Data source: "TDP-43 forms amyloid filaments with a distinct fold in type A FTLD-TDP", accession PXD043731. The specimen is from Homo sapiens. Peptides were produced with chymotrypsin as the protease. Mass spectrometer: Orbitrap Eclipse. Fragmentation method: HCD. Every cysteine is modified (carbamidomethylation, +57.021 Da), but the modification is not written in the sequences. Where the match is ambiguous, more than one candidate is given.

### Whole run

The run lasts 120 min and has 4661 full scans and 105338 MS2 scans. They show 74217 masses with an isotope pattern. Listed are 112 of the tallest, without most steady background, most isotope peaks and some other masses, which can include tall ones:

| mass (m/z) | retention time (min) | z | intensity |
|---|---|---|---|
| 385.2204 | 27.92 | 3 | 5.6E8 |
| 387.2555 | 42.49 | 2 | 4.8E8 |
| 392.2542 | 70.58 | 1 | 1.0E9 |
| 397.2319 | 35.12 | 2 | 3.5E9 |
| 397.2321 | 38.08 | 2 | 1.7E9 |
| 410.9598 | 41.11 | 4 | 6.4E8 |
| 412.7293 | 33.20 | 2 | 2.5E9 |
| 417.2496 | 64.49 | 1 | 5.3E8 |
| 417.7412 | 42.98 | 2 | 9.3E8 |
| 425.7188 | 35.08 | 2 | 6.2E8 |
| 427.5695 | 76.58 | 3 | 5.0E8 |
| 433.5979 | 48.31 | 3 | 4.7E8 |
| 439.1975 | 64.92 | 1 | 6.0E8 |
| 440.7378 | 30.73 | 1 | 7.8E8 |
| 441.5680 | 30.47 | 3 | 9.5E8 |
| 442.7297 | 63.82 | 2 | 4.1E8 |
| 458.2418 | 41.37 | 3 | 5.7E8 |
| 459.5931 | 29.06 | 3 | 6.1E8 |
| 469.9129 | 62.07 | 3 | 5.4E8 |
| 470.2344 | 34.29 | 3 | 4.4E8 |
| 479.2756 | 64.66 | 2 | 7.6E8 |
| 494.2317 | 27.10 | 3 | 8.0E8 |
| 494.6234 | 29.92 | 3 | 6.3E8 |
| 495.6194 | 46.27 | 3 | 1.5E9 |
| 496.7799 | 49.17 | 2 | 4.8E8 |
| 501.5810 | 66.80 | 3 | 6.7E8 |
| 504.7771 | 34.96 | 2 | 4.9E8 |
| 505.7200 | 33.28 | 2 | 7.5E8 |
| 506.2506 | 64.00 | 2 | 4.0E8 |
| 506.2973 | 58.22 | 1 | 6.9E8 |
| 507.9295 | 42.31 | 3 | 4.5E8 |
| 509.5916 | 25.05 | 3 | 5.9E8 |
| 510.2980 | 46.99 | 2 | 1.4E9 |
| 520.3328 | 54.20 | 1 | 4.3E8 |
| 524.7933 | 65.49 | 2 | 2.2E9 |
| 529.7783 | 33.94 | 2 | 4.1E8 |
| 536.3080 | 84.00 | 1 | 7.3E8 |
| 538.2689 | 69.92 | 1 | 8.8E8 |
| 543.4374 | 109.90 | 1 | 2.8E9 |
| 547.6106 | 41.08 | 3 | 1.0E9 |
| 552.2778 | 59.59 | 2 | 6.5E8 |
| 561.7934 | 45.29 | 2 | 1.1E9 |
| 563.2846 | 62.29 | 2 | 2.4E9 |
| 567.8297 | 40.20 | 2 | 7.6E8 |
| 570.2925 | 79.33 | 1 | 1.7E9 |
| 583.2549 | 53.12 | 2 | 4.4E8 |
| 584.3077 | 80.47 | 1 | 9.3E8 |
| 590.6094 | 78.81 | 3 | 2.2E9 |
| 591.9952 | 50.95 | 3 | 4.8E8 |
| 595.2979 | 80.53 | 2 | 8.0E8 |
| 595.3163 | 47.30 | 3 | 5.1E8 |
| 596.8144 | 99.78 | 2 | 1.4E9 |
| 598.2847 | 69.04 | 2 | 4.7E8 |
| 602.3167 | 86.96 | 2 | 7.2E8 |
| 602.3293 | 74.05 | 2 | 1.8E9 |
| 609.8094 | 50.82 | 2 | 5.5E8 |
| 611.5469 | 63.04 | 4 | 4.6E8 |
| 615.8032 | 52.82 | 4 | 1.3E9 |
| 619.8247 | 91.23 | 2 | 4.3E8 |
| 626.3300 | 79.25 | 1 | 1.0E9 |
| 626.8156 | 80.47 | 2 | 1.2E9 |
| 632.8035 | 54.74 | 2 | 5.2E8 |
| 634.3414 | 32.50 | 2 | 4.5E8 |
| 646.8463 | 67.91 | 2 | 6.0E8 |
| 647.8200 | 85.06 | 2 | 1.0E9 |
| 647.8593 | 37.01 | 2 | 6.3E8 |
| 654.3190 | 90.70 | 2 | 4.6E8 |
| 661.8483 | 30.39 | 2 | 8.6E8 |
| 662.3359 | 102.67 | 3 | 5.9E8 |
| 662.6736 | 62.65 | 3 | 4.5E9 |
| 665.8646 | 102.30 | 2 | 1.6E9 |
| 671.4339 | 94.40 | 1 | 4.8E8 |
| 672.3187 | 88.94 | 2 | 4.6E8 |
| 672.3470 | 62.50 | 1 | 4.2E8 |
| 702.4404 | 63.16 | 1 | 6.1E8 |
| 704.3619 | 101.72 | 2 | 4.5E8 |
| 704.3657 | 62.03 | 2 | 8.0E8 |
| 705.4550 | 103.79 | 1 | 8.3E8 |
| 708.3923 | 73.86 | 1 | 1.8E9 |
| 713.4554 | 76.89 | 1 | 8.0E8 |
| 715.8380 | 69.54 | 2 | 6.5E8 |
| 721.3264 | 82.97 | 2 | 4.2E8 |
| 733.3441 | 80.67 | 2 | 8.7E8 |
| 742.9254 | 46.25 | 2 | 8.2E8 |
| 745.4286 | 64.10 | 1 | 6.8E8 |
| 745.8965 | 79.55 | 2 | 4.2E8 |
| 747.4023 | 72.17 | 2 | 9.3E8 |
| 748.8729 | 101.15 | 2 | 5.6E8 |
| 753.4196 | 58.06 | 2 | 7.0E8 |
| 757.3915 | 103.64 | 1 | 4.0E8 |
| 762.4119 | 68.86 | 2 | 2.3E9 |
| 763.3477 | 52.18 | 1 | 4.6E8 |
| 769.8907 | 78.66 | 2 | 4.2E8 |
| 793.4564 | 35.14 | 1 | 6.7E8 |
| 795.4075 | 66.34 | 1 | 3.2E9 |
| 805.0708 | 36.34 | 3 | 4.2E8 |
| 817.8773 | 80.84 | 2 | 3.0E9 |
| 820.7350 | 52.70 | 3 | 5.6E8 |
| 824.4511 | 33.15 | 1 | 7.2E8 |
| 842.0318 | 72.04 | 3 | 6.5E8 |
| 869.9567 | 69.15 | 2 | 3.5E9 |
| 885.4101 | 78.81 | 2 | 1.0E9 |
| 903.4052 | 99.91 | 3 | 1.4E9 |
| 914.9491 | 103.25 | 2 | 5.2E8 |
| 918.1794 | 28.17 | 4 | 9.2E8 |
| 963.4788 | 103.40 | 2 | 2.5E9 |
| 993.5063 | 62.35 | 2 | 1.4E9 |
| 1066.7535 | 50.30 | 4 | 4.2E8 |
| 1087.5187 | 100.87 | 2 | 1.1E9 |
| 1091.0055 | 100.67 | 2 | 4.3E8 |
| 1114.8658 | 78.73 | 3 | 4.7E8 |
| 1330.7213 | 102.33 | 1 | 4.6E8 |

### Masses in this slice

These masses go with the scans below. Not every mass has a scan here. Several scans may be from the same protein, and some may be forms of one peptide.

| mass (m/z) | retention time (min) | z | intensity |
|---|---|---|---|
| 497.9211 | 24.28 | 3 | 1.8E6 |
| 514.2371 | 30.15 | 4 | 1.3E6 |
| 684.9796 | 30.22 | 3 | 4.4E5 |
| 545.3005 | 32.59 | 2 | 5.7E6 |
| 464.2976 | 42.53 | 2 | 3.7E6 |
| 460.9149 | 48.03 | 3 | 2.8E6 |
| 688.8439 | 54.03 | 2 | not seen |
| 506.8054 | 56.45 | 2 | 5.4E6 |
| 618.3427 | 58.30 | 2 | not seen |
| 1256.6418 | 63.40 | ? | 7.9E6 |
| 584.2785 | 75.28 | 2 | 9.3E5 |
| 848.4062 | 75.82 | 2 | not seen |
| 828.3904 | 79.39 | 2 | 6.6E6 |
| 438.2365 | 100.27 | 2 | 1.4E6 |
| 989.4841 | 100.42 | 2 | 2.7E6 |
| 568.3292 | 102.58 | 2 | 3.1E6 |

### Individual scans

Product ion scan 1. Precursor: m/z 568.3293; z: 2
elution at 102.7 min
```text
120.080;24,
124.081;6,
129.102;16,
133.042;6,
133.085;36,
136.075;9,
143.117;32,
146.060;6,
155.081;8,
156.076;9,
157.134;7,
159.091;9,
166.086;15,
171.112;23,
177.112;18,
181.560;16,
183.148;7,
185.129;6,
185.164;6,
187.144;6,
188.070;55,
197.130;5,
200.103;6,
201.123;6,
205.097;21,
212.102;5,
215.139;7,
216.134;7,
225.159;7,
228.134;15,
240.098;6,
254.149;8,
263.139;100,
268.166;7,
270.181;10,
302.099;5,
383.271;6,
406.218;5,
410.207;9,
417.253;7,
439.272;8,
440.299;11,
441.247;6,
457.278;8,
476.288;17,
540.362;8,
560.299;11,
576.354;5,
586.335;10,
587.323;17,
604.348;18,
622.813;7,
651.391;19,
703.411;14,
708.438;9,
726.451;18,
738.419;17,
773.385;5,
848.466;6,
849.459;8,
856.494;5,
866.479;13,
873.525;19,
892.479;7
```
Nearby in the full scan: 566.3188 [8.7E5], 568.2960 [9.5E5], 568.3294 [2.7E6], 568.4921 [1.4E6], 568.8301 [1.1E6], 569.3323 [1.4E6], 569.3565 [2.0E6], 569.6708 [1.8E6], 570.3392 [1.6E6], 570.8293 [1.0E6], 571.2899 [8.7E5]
Peaks accounted for:
166.086 y1 +F
263.139 y2 +P
410.207 y3 +F
651.391 y5 +KL
738.419 y6 +S
866.479 y7 +Q
171.112 b2 +GL
270.181 b3 +V
726.451 b7
873.525 b8 +F
848.466 y7-H2O
849.459 y7-NH3
708.438 b7-H2O
856.494 b8-NH3
143.117 a2
457.278 internal-QSKL
476.288 internal-SKLF
120.080 immonium F
ID: GLVQSKLFPF - 99%
Source protein: Transmembrane protein 205 (TMEM205, Q6UW68)

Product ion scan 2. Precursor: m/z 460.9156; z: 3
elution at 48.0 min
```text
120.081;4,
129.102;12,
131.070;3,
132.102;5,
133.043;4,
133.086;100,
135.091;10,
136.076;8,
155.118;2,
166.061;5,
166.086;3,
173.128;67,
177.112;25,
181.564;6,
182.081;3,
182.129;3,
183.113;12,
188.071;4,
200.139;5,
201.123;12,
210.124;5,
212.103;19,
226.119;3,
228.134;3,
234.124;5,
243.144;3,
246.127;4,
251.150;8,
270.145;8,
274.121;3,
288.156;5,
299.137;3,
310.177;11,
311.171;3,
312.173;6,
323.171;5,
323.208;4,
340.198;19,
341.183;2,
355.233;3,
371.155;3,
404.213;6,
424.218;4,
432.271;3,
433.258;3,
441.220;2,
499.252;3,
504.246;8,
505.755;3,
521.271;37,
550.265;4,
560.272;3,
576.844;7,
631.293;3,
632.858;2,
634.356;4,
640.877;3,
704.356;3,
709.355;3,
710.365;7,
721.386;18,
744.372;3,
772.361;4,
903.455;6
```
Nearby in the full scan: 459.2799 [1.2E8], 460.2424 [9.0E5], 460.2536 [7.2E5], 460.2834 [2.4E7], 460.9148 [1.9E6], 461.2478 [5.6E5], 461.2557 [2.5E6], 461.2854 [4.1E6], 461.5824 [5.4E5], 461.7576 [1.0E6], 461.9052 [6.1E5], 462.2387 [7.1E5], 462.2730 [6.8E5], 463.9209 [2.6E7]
Peaks accounted for:
132.102 y1 +L
634.356 y5
903.455 y8 +PDG
228.134 b2 +QV
210.124 b2-H2O
323.208 b3-H2O
560.272 b10-NH3^2
200.139 a2
133.043 immonium C(cam)
ID: QVIHPDGTKCLL - 60%
Source protein: NAD-capped RNA hydrolase NUDT12 (NUDT12, Q9BQG2), if the peptide is right

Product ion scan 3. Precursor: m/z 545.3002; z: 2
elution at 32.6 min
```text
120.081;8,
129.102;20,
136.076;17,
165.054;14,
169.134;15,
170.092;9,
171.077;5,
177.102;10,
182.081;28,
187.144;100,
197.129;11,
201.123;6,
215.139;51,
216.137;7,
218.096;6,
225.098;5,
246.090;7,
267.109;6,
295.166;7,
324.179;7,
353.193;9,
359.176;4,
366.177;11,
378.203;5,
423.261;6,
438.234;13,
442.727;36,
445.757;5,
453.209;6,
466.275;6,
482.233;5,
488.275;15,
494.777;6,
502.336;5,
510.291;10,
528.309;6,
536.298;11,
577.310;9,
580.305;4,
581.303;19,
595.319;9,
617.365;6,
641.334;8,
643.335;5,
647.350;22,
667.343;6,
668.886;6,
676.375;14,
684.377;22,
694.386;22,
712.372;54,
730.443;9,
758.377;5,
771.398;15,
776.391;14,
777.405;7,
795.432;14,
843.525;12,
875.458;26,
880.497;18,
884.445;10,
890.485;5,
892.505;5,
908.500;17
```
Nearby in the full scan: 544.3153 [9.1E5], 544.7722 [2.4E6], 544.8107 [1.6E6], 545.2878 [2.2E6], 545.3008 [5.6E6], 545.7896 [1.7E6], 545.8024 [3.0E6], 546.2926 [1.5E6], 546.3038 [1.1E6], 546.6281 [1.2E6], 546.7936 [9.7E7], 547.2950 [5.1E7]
Peaks accounted for:
182.081 y1 +Y
295.166 y2 +L
423.261 y3 +K
510.291 y4 +S
647.350 y5 +H
324.179 y5^2
776.391 y6 +E
875.458 y7 +V
438.234 y7^2
494.777 y8^2 +L
215.139 b2 +TL
580.305 b5 +VEH
667.343 b6 +S
795.432 b7 +K
758.377 y6-H2O
197.129 b2-H2O
445.757 b8-H2O^2
187.144 a2
536.298 parent-H2O^2
225.098 internal-HS
267.109 internal-EH
353.193 internal-HSK
366.177 internal-VEH
453.209 internal-VEHS
466.275 internal-HSKL
482.233 internal-EHSK
136.076 immonium Y
ID: TLVEHSKLY - 99%
Source protein: LIM domain kinase 1 (LIMK1, P53667)

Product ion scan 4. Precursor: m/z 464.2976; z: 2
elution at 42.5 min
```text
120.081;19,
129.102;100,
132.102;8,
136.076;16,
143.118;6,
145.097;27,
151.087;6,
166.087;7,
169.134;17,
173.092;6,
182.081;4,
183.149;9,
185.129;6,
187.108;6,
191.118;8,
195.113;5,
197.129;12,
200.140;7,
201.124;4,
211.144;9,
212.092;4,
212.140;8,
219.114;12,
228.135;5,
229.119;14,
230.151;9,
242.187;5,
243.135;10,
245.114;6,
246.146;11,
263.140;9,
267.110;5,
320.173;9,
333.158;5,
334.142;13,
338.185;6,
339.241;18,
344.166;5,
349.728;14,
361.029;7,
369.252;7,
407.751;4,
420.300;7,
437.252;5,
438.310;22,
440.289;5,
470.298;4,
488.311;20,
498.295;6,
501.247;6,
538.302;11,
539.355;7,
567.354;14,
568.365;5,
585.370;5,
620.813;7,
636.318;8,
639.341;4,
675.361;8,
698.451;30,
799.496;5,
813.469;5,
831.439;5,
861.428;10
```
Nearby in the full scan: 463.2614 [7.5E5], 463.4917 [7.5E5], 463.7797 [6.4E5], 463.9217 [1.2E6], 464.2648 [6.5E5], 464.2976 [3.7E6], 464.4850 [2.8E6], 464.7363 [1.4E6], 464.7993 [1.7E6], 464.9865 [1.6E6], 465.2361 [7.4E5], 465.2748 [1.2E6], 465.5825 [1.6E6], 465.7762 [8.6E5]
Peaks accounted for:
132.102 y1 +L
488.311 y4 +KVE
698.451 y6 +PI
349.728 y6^2
799.496 y7 +T
230.151 b2 +KT
440.289 b4 +PI
243.135 y2-H2O
470.298 y4-H2O
212.140 b2-H2O
ID: KTPIKVEL - 70%
Source protein: CDGSH iron-sulfur domain-containing protein 3, mitochondrial (CISD3, P0C7P0), if the peptide is right

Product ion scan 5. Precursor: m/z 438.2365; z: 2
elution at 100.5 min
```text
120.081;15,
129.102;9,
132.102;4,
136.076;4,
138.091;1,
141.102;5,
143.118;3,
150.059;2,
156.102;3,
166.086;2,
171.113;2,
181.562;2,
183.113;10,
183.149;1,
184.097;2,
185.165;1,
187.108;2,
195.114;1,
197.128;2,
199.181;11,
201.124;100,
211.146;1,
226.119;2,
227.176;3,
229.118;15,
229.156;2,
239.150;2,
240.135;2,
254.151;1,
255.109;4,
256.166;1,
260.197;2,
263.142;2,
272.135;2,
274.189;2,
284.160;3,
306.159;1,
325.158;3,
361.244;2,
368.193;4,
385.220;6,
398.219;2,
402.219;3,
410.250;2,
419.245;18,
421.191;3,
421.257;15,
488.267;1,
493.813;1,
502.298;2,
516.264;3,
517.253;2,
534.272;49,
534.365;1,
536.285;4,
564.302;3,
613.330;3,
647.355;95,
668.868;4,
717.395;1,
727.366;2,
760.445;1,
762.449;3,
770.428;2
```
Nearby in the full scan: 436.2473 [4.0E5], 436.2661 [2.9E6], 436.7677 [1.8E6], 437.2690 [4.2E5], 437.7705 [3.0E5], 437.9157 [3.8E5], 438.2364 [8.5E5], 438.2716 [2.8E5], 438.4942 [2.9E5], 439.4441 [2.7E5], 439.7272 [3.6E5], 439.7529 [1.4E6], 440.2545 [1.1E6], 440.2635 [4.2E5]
Peaks accounted for:
132.102 y1 +L
263.142 y2 +M
419.245 y3 +R
534.272 y4 +D
647.355 y5 +L
760.445 y6 +L
229.118 b2 +DL
613.330 b5 +LDR
402.219 y3-NH3
516.264 y4-H2O
201.124 a2
199.181 internal-LL-CO
227.176 internal-LL
272.135 internal-DR
385.220 internal-LDR
ID: DLLDRML - 99%
Source protein: Mitogen-activated protein kinase 3 (MAPK3, P27361)

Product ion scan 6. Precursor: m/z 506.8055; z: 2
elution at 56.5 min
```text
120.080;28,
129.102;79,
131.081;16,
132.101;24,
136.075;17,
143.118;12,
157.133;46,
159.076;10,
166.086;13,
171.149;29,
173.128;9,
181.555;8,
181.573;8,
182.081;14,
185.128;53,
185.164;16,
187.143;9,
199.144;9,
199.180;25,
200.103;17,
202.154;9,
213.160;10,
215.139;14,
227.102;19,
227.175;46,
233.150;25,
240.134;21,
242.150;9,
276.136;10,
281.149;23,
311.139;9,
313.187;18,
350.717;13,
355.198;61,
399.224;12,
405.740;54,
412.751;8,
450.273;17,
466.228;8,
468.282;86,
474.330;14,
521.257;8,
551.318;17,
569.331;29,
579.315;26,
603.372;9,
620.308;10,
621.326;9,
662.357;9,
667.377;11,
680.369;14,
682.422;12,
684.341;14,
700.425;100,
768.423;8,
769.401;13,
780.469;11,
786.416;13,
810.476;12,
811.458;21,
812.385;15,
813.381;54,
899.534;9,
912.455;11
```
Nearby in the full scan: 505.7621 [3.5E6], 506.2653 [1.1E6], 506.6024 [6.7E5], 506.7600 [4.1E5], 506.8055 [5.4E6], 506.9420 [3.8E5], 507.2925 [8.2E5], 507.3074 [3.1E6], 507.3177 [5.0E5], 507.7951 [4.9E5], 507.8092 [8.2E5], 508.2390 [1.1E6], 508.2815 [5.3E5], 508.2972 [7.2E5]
Peaks accounted for:
132.101 y1 +L
233.150 y2 +T
474.330 y4 +KI
603.372 y5 +E
700.425 y6 +P
350.717 y6^2
185.128 b2 +LA
313.187 b3 +Q
667.377 b6 +PEK
780.469 b7 +I
215.139 y2-H2O
682.422 y6-H2O
810.476 y7-H2O
811.458 y7-NH3
405.740 y7-H2O^2
157.133 a2
355.198 internal-PEK
468.282 internal-PEKI
569.331 internal-PEKIT
ID: LAQPEKITL - 99%
Source protein: NAD-capped RNA hydrolase NUDT12 (NUDT12, Q9BQG2)

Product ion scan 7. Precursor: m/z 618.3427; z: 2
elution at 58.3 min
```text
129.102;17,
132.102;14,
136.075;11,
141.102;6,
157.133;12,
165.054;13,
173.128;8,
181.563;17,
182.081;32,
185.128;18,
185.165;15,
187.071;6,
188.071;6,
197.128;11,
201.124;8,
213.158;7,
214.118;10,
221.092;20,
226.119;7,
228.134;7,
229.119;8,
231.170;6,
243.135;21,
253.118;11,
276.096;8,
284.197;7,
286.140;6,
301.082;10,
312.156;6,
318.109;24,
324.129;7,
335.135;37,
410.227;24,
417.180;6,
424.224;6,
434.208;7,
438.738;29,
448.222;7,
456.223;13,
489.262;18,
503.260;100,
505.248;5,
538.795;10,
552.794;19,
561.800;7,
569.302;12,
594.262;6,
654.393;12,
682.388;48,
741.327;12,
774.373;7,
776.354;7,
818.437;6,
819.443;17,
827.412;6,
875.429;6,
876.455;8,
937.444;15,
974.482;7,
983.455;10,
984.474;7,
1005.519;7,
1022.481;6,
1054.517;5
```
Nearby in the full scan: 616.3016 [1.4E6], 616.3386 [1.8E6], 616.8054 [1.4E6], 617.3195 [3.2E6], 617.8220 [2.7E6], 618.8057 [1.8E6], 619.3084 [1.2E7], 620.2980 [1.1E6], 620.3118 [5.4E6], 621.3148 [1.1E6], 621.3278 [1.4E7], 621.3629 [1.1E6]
Peaks accounted for:
132.102 y1 +L
231.170 y2 +V
456.223 b4
569.302 b5 +L
682.388 b6 +I
819.443 b7 +H
410.227 b7^2
438.738 b8^2 +G
1005.519 b9 +E
503.260 b9^2
552.794 b10^2 +V
213.158 y2-H2O
654.393 a6
286.140 internal-GEV
324.129 internal-HGE
ID: RPSDLIHGEVL - 95%
Source protein: LIM domain kinase 1 (LIMK1, P53667)

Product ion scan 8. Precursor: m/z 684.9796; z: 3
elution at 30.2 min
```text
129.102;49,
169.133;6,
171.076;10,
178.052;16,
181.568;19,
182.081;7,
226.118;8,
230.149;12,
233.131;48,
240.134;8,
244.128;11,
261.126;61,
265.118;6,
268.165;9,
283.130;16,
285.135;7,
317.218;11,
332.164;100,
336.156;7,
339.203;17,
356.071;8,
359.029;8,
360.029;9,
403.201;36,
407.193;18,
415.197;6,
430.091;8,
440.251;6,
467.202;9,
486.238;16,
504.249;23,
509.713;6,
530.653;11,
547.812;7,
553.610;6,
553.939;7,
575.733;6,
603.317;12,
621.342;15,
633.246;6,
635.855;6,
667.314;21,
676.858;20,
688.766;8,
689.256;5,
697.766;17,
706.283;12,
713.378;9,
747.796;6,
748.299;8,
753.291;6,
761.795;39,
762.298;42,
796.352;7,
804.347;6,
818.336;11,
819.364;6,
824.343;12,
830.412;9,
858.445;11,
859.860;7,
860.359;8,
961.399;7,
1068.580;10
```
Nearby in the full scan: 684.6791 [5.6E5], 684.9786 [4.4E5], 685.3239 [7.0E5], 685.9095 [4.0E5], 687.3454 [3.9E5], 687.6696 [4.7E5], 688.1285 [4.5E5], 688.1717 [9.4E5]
Peaks accounted for:
317.218 y3 +KGL
824.343 b7
961.399 b8 +H
509.713 b9^2 +G
633.246 b11^2 +CS
697.766 b12^2 +E
761.795 b13^2 +Q
818.336 b14^2 +I
688.766 b12-H2O^2
689.256 b12-NH3^2
753.291 b13-NH3^2
859.860 b15-H2O^2
762.298 b13^2 iso1
860.359 b15-H2O^2 iso1
ID: ARYGESCHGCSEQITKGL - 90%
Source protein: LIM domain kinase 1 (LIMK1, P53667)

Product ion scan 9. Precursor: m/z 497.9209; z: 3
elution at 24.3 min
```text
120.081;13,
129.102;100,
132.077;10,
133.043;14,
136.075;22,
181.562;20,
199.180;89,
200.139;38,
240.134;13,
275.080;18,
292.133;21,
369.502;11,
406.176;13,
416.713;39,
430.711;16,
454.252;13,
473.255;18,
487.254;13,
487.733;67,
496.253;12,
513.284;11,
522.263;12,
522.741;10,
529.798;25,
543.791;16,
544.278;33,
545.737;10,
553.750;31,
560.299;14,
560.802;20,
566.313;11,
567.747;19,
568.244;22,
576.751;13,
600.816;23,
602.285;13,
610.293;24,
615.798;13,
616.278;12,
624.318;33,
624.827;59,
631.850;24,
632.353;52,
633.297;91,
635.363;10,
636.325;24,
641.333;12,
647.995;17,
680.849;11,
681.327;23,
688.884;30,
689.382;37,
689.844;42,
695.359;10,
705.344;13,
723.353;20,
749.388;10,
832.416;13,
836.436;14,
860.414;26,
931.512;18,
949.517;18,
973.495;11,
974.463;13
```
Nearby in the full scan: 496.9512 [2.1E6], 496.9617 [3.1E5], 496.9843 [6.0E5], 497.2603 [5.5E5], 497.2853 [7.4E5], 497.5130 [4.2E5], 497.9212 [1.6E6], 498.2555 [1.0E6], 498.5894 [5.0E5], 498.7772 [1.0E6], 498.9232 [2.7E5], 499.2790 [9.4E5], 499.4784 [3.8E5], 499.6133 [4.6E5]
Peaks accounted for:
292.133 y2 +CL
406.176 y3 +N
633.297 y10^2
689.844 y11^2 +I
635.363 b5
949.517 b8 +LNS
543.791 b9^2 +H
600.816 b10^2 +N
681.327 y11-NH3^2
931.512 b8-H2O
199.180 a2
133.043 immonium C(cam)
ID: IIHRDLNSHNCL - 99%
Source protein: LIM domain kinase 1 (LIMK1, P53667) (or a close relative)

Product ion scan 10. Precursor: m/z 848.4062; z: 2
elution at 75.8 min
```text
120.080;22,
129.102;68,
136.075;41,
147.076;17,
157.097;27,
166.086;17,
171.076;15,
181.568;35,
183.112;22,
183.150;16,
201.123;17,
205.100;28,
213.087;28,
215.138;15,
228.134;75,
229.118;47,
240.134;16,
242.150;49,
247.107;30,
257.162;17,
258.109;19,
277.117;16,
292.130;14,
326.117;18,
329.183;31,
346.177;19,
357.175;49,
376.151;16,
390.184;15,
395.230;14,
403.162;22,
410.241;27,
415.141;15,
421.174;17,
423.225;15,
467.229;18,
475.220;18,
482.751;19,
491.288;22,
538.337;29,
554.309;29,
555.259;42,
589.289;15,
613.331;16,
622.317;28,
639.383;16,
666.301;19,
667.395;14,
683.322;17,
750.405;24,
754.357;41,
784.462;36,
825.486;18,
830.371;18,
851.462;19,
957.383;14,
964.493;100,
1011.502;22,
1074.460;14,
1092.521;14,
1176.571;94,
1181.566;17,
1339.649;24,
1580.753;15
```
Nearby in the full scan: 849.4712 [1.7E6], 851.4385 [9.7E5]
Peaks accounted for:
166.086 y1 +F
326.117 y2 +C
555.259 y4 +KT
683.322 y5 +Q
754.357 y6 +A
964.493 y8 +PI
482.751 y8^2
1176.571 y10 +PD
1339.649 y11 +Y
228.134 b3 +GAV
357.175 b4 +E
666.301 y5-NH3
329.183 a4
376.151 internal-YPD
390.184 internal-KTC
410.241 internal-PIAQ
423.225 internal-PDPI
538.337 internal-PIAQK
622.317 internal-PDPIAQ
639.383 internal-PIAQKT
120.080 immonium F
136.075 immonium Y
ID: GAVEYPDPIAQKTCF - 99%
Source protein: Exportin-T (XPOT, O43592)

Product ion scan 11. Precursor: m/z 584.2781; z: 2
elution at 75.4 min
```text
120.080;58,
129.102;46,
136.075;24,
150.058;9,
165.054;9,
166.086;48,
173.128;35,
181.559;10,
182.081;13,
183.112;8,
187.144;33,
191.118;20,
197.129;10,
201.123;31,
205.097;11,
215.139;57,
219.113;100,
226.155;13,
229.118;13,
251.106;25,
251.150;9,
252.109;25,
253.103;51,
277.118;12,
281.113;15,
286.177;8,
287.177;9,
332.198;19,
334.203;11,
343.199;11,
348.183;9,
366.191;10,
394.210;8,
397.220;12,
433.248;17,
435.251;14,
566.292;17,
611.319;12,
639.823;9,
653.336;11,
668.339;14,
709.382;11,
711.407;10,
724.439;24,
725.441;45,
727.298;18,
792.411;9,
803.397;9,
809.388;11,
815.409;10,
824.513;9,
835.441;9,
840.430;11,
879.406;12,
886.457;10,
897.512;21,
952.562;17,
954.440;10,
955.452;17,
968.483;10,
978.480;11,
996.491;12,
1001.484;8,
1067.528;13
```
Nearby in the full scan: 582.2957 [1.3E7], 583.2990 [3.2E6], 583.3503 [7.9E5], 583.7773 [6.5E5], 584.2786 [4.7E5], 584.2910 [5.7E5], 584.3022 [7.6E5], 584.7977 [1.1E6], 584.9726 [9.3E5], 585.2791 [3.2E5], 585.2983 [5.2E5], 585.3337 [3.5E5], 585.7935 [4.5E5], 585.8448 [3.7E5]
Peaks accounted for:
166.086 y1 +F
281.113 y2 +D
809.388 y8
611.319 b7
668.339 b8 +G
815.409 b9 +F
886.457 b10 +A
1001.484 b11 +D
120.080 immonium F
ID: GGKDGPVGFADF at M+1 - 90%
Source protein: Exportin-T (XPOT, O43592)

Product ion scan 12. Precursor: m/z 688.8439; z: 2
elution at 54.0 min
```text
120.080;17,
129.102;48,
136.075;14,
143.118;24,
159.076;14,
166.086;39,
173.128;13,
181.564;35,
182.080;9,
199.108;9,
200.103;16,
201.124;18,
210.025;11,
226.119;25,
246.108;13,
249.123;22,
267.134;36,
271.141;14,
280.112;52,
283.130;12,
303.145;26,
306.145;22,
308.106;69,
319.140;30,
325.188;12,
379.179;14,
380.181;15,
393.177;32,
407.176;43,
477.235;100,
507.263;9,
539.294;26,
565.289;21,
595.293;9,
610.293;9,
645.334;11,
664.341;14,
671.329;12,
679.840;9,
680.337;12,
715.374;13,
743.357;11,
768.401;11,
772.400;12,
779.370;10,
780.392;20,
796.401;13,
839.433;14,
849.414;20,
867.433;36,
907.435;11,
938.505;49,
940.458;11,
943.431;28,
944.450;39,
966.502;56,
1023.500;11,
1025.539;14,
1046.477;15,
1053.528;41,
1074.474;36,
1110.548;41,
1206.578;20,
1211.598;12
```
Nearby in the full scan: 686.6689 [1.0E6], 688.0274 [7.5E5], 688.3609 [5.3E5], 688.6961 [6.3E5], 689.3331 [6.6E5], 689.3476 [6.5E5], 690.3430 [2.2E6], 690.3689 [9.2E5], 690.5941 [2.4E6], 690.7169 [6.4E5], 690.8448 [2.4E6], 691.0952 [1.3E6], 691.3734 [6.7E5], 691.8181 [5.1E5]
Peaks accounted for:
166.086 y1 +F
267.134 y2 +T
1206.578 y12
539.294 b5
780.392 b8 +PGS
867.433 b9 +S
966.502 b10 +V
1053.528 b11 +S
1110.548 b12 +G
1211.598 b13 +T
249.123 y2-H2O
306.145 y3-H2O
393.177 y4-H2O
849.414 b9-H2O
143.118 a2
839.433 a9
938.505 a10
1025.539 a11
679.840 parent-H2O^2
680.337 parent-NH3^2
246.108 internal-SGT
610.293 internal-PRDPGS
120.080 immonium F
ID: GLPRDPGSSVSGTF - 99%
Source protein: Netrin receptor UNC5B (UNC5B, Q8IZJ1)

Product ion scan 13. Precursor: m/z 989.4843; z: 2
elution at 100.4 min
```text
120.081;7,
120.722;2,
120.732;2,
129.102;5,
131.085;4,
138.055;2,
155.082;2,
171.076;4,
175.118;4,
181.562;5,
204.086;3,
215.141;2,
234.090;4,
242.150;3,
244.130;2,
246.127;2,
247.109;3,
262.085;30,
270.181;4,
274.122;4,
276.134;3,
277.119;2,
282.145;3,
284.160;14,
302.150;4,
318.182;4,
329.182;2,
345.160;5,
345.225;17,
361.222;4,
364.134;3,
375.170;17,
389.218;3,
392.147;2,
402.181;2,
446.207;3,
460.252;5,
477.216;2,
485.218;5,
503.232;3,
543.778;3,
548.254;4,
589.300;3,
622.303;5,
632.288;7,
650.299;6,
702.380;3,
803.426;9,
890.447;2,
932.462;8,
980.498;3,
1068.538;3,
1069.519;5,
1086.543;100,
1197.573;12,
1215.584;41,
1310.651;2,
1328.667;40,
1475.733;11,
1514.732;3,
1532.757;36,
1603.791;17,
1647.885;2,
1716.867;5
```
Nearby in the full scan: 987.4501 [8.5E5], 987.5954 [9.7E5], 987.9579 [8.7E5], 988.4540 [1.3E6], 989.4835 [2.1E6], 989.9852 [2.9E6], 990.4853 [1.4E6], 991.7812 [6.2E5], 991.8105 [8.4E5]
Peaks accounted for:
175.118 y1 +R
345.225 y3 +AV
460.252 y4 +D
589.300 y5 +E
702.380 y6 +I
803.426 y7 +T
932.462 y8 +E
1086.543 y10 +PG
543.778 y10^2
1215.584 y11 +E
1328.667 y12 +I
1475.733 y13 +F
1532.757 y14 +G
1603.791 y15 +A
1716.867 y16 +L
262.085 b2 +TC
375.170 b3 +L
446.207 b4 +A
503.232 b5 +G
650.299 b6 +F
1068.538 y10-H2O
1069.519 y10-NH3
1197.573 y11-H2O
1310.651 y12-H2O
1514.732 y14-H2O
485.218 b5-H2O
632.288 b6-H2O
234.090 a2
622.303 a6
155.082 internal-PG
215.141 internal-TI
242.150 internal-LAG
246.127 internal-CL-CO
274.122 internal-CL
276.134 internal-AGF
318.182 internal-GFI
345.160 internal-CLA
389.218 internal-LAGF
402.181 internal-CLAG
120.081 immonium F
ID: TCLAGFIEPGETIEDAVR - 99%
Source protein: NAD-capped RNA hydrolase NUDT12 (NUDT12, Q9BQG2)

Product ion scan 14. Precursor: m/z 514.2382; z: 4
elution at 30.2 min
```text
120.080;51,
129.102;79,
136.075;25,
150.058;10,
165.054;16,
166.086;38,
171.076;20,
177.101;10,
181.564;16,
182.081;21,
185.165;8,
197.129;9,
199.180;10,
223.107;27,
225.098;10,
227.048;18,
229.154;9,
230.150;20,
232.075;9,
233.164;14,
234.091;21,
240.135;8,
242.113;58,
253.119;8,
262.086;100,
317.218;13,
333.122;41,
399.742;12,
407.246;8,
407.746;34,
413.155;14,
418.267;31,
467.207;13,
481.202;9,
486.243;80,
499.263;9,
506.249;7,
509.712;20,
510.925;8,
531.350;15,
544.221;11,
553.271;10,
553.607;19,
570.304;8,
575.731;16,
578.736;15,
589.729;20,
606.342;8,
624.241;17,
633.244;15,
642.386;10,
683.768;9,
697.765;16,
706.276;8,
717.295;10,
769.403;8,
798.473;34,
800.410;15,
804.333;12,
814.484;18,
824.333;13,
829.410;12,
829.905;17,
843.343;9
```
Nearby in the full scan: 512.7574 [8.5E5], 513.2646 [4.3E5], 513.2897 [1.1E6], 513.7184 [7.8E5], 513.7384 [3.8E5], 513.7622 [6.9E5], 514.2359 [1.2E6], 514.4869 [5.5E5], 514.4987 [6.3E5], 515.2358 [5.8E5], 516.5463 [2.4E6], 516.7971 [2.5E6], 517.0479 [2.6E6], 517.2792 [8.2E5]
Peaks accounted for:
317.218 y3 +KGL
418.267 y4 +T
531.350 y5 +I
824.333 b7
481.202 b8^2 +H
509.712 b9^2 +G
589.729 b10^2 +C
633.244 b11^2 +S
697.765 b12^2 +E
642.386 y6-NH3
624.241 b11-H2O^2
136.075 immonium Y
ID: ARYGESCHGCSEQITKGL at M+1 - 99%
Source protein: LIM domain kinase 1 (LIMK1, P53667)

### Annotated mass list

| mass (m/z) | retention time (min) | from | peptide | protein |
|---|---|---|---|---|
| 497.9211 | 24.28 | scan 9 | IIHRDLNSHNCL | LIMK1 (or a close relative) |
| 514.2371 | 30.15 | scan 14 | ARYGESCHGCSEQITKGL at M+1 | LIMK1 |
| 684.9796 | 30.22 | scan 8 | ARYGESCHGCSEQITKGL | LIMK1 |
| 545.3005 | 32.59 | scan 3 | TLVEHSKLY | LIMK1 |
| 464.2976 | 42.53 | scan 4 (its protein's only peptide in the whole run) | KTPIKVEL (uncertain) | CISD3, if the peptide is right (rests on one peptide) |
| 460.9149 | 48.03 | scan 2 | QVIHPDGTKCLL (uncertain) | NUDT12, if the peptide is right |
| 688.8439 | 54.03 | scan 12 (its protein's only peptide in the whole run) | GLPRDPGSSVSGTF | UNC5B (rests on one peptide) |
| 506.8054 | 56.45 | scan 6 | LAQPEKITL | NUDT12 |
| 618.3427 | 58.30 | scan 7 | RPSDLIHGEVL | LIMK1 |
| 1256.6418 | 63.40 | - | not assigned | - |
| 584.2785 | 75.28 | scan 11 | GGKDGPVGFADF at M+1 | XPOT |
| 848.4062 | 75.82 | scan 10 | GAVEYPDPIAQKTCF | XPOT |
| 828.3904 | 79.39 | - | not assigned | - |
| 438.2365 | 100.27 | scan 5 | DLLDRML | MAPK3 |
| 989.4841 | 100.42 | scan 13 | TCLAGFIEPGETIEDAVR | NUDT12 |
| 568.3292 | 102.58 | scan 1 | GLVQSKLFPF | TMEM205 |

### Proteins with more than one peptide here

- Scans 3, 7, 8, 9 and 14: 4 peptides of LIM domain kinase 1 (LIMK1, P53667). These scans cover residues 78-95, 125-133, 335-345 and 456-467 of its 647 residues. 1 of the peptides could also come from a close relative.
- Scans 6 and 13: 2 peptides of NAD-capped RNA hydrolase NUDT12 (NUDT12, Q9BQG2). These scans cover residues 188-196 and 351-368 of its 462 residues. Scan 2 may belong here too.
- Scans 10 and 11: 2 peptides of Exportin-T (XPOT, O43592). These scans cover residues 832-846 and 857-868 of its 962 residues.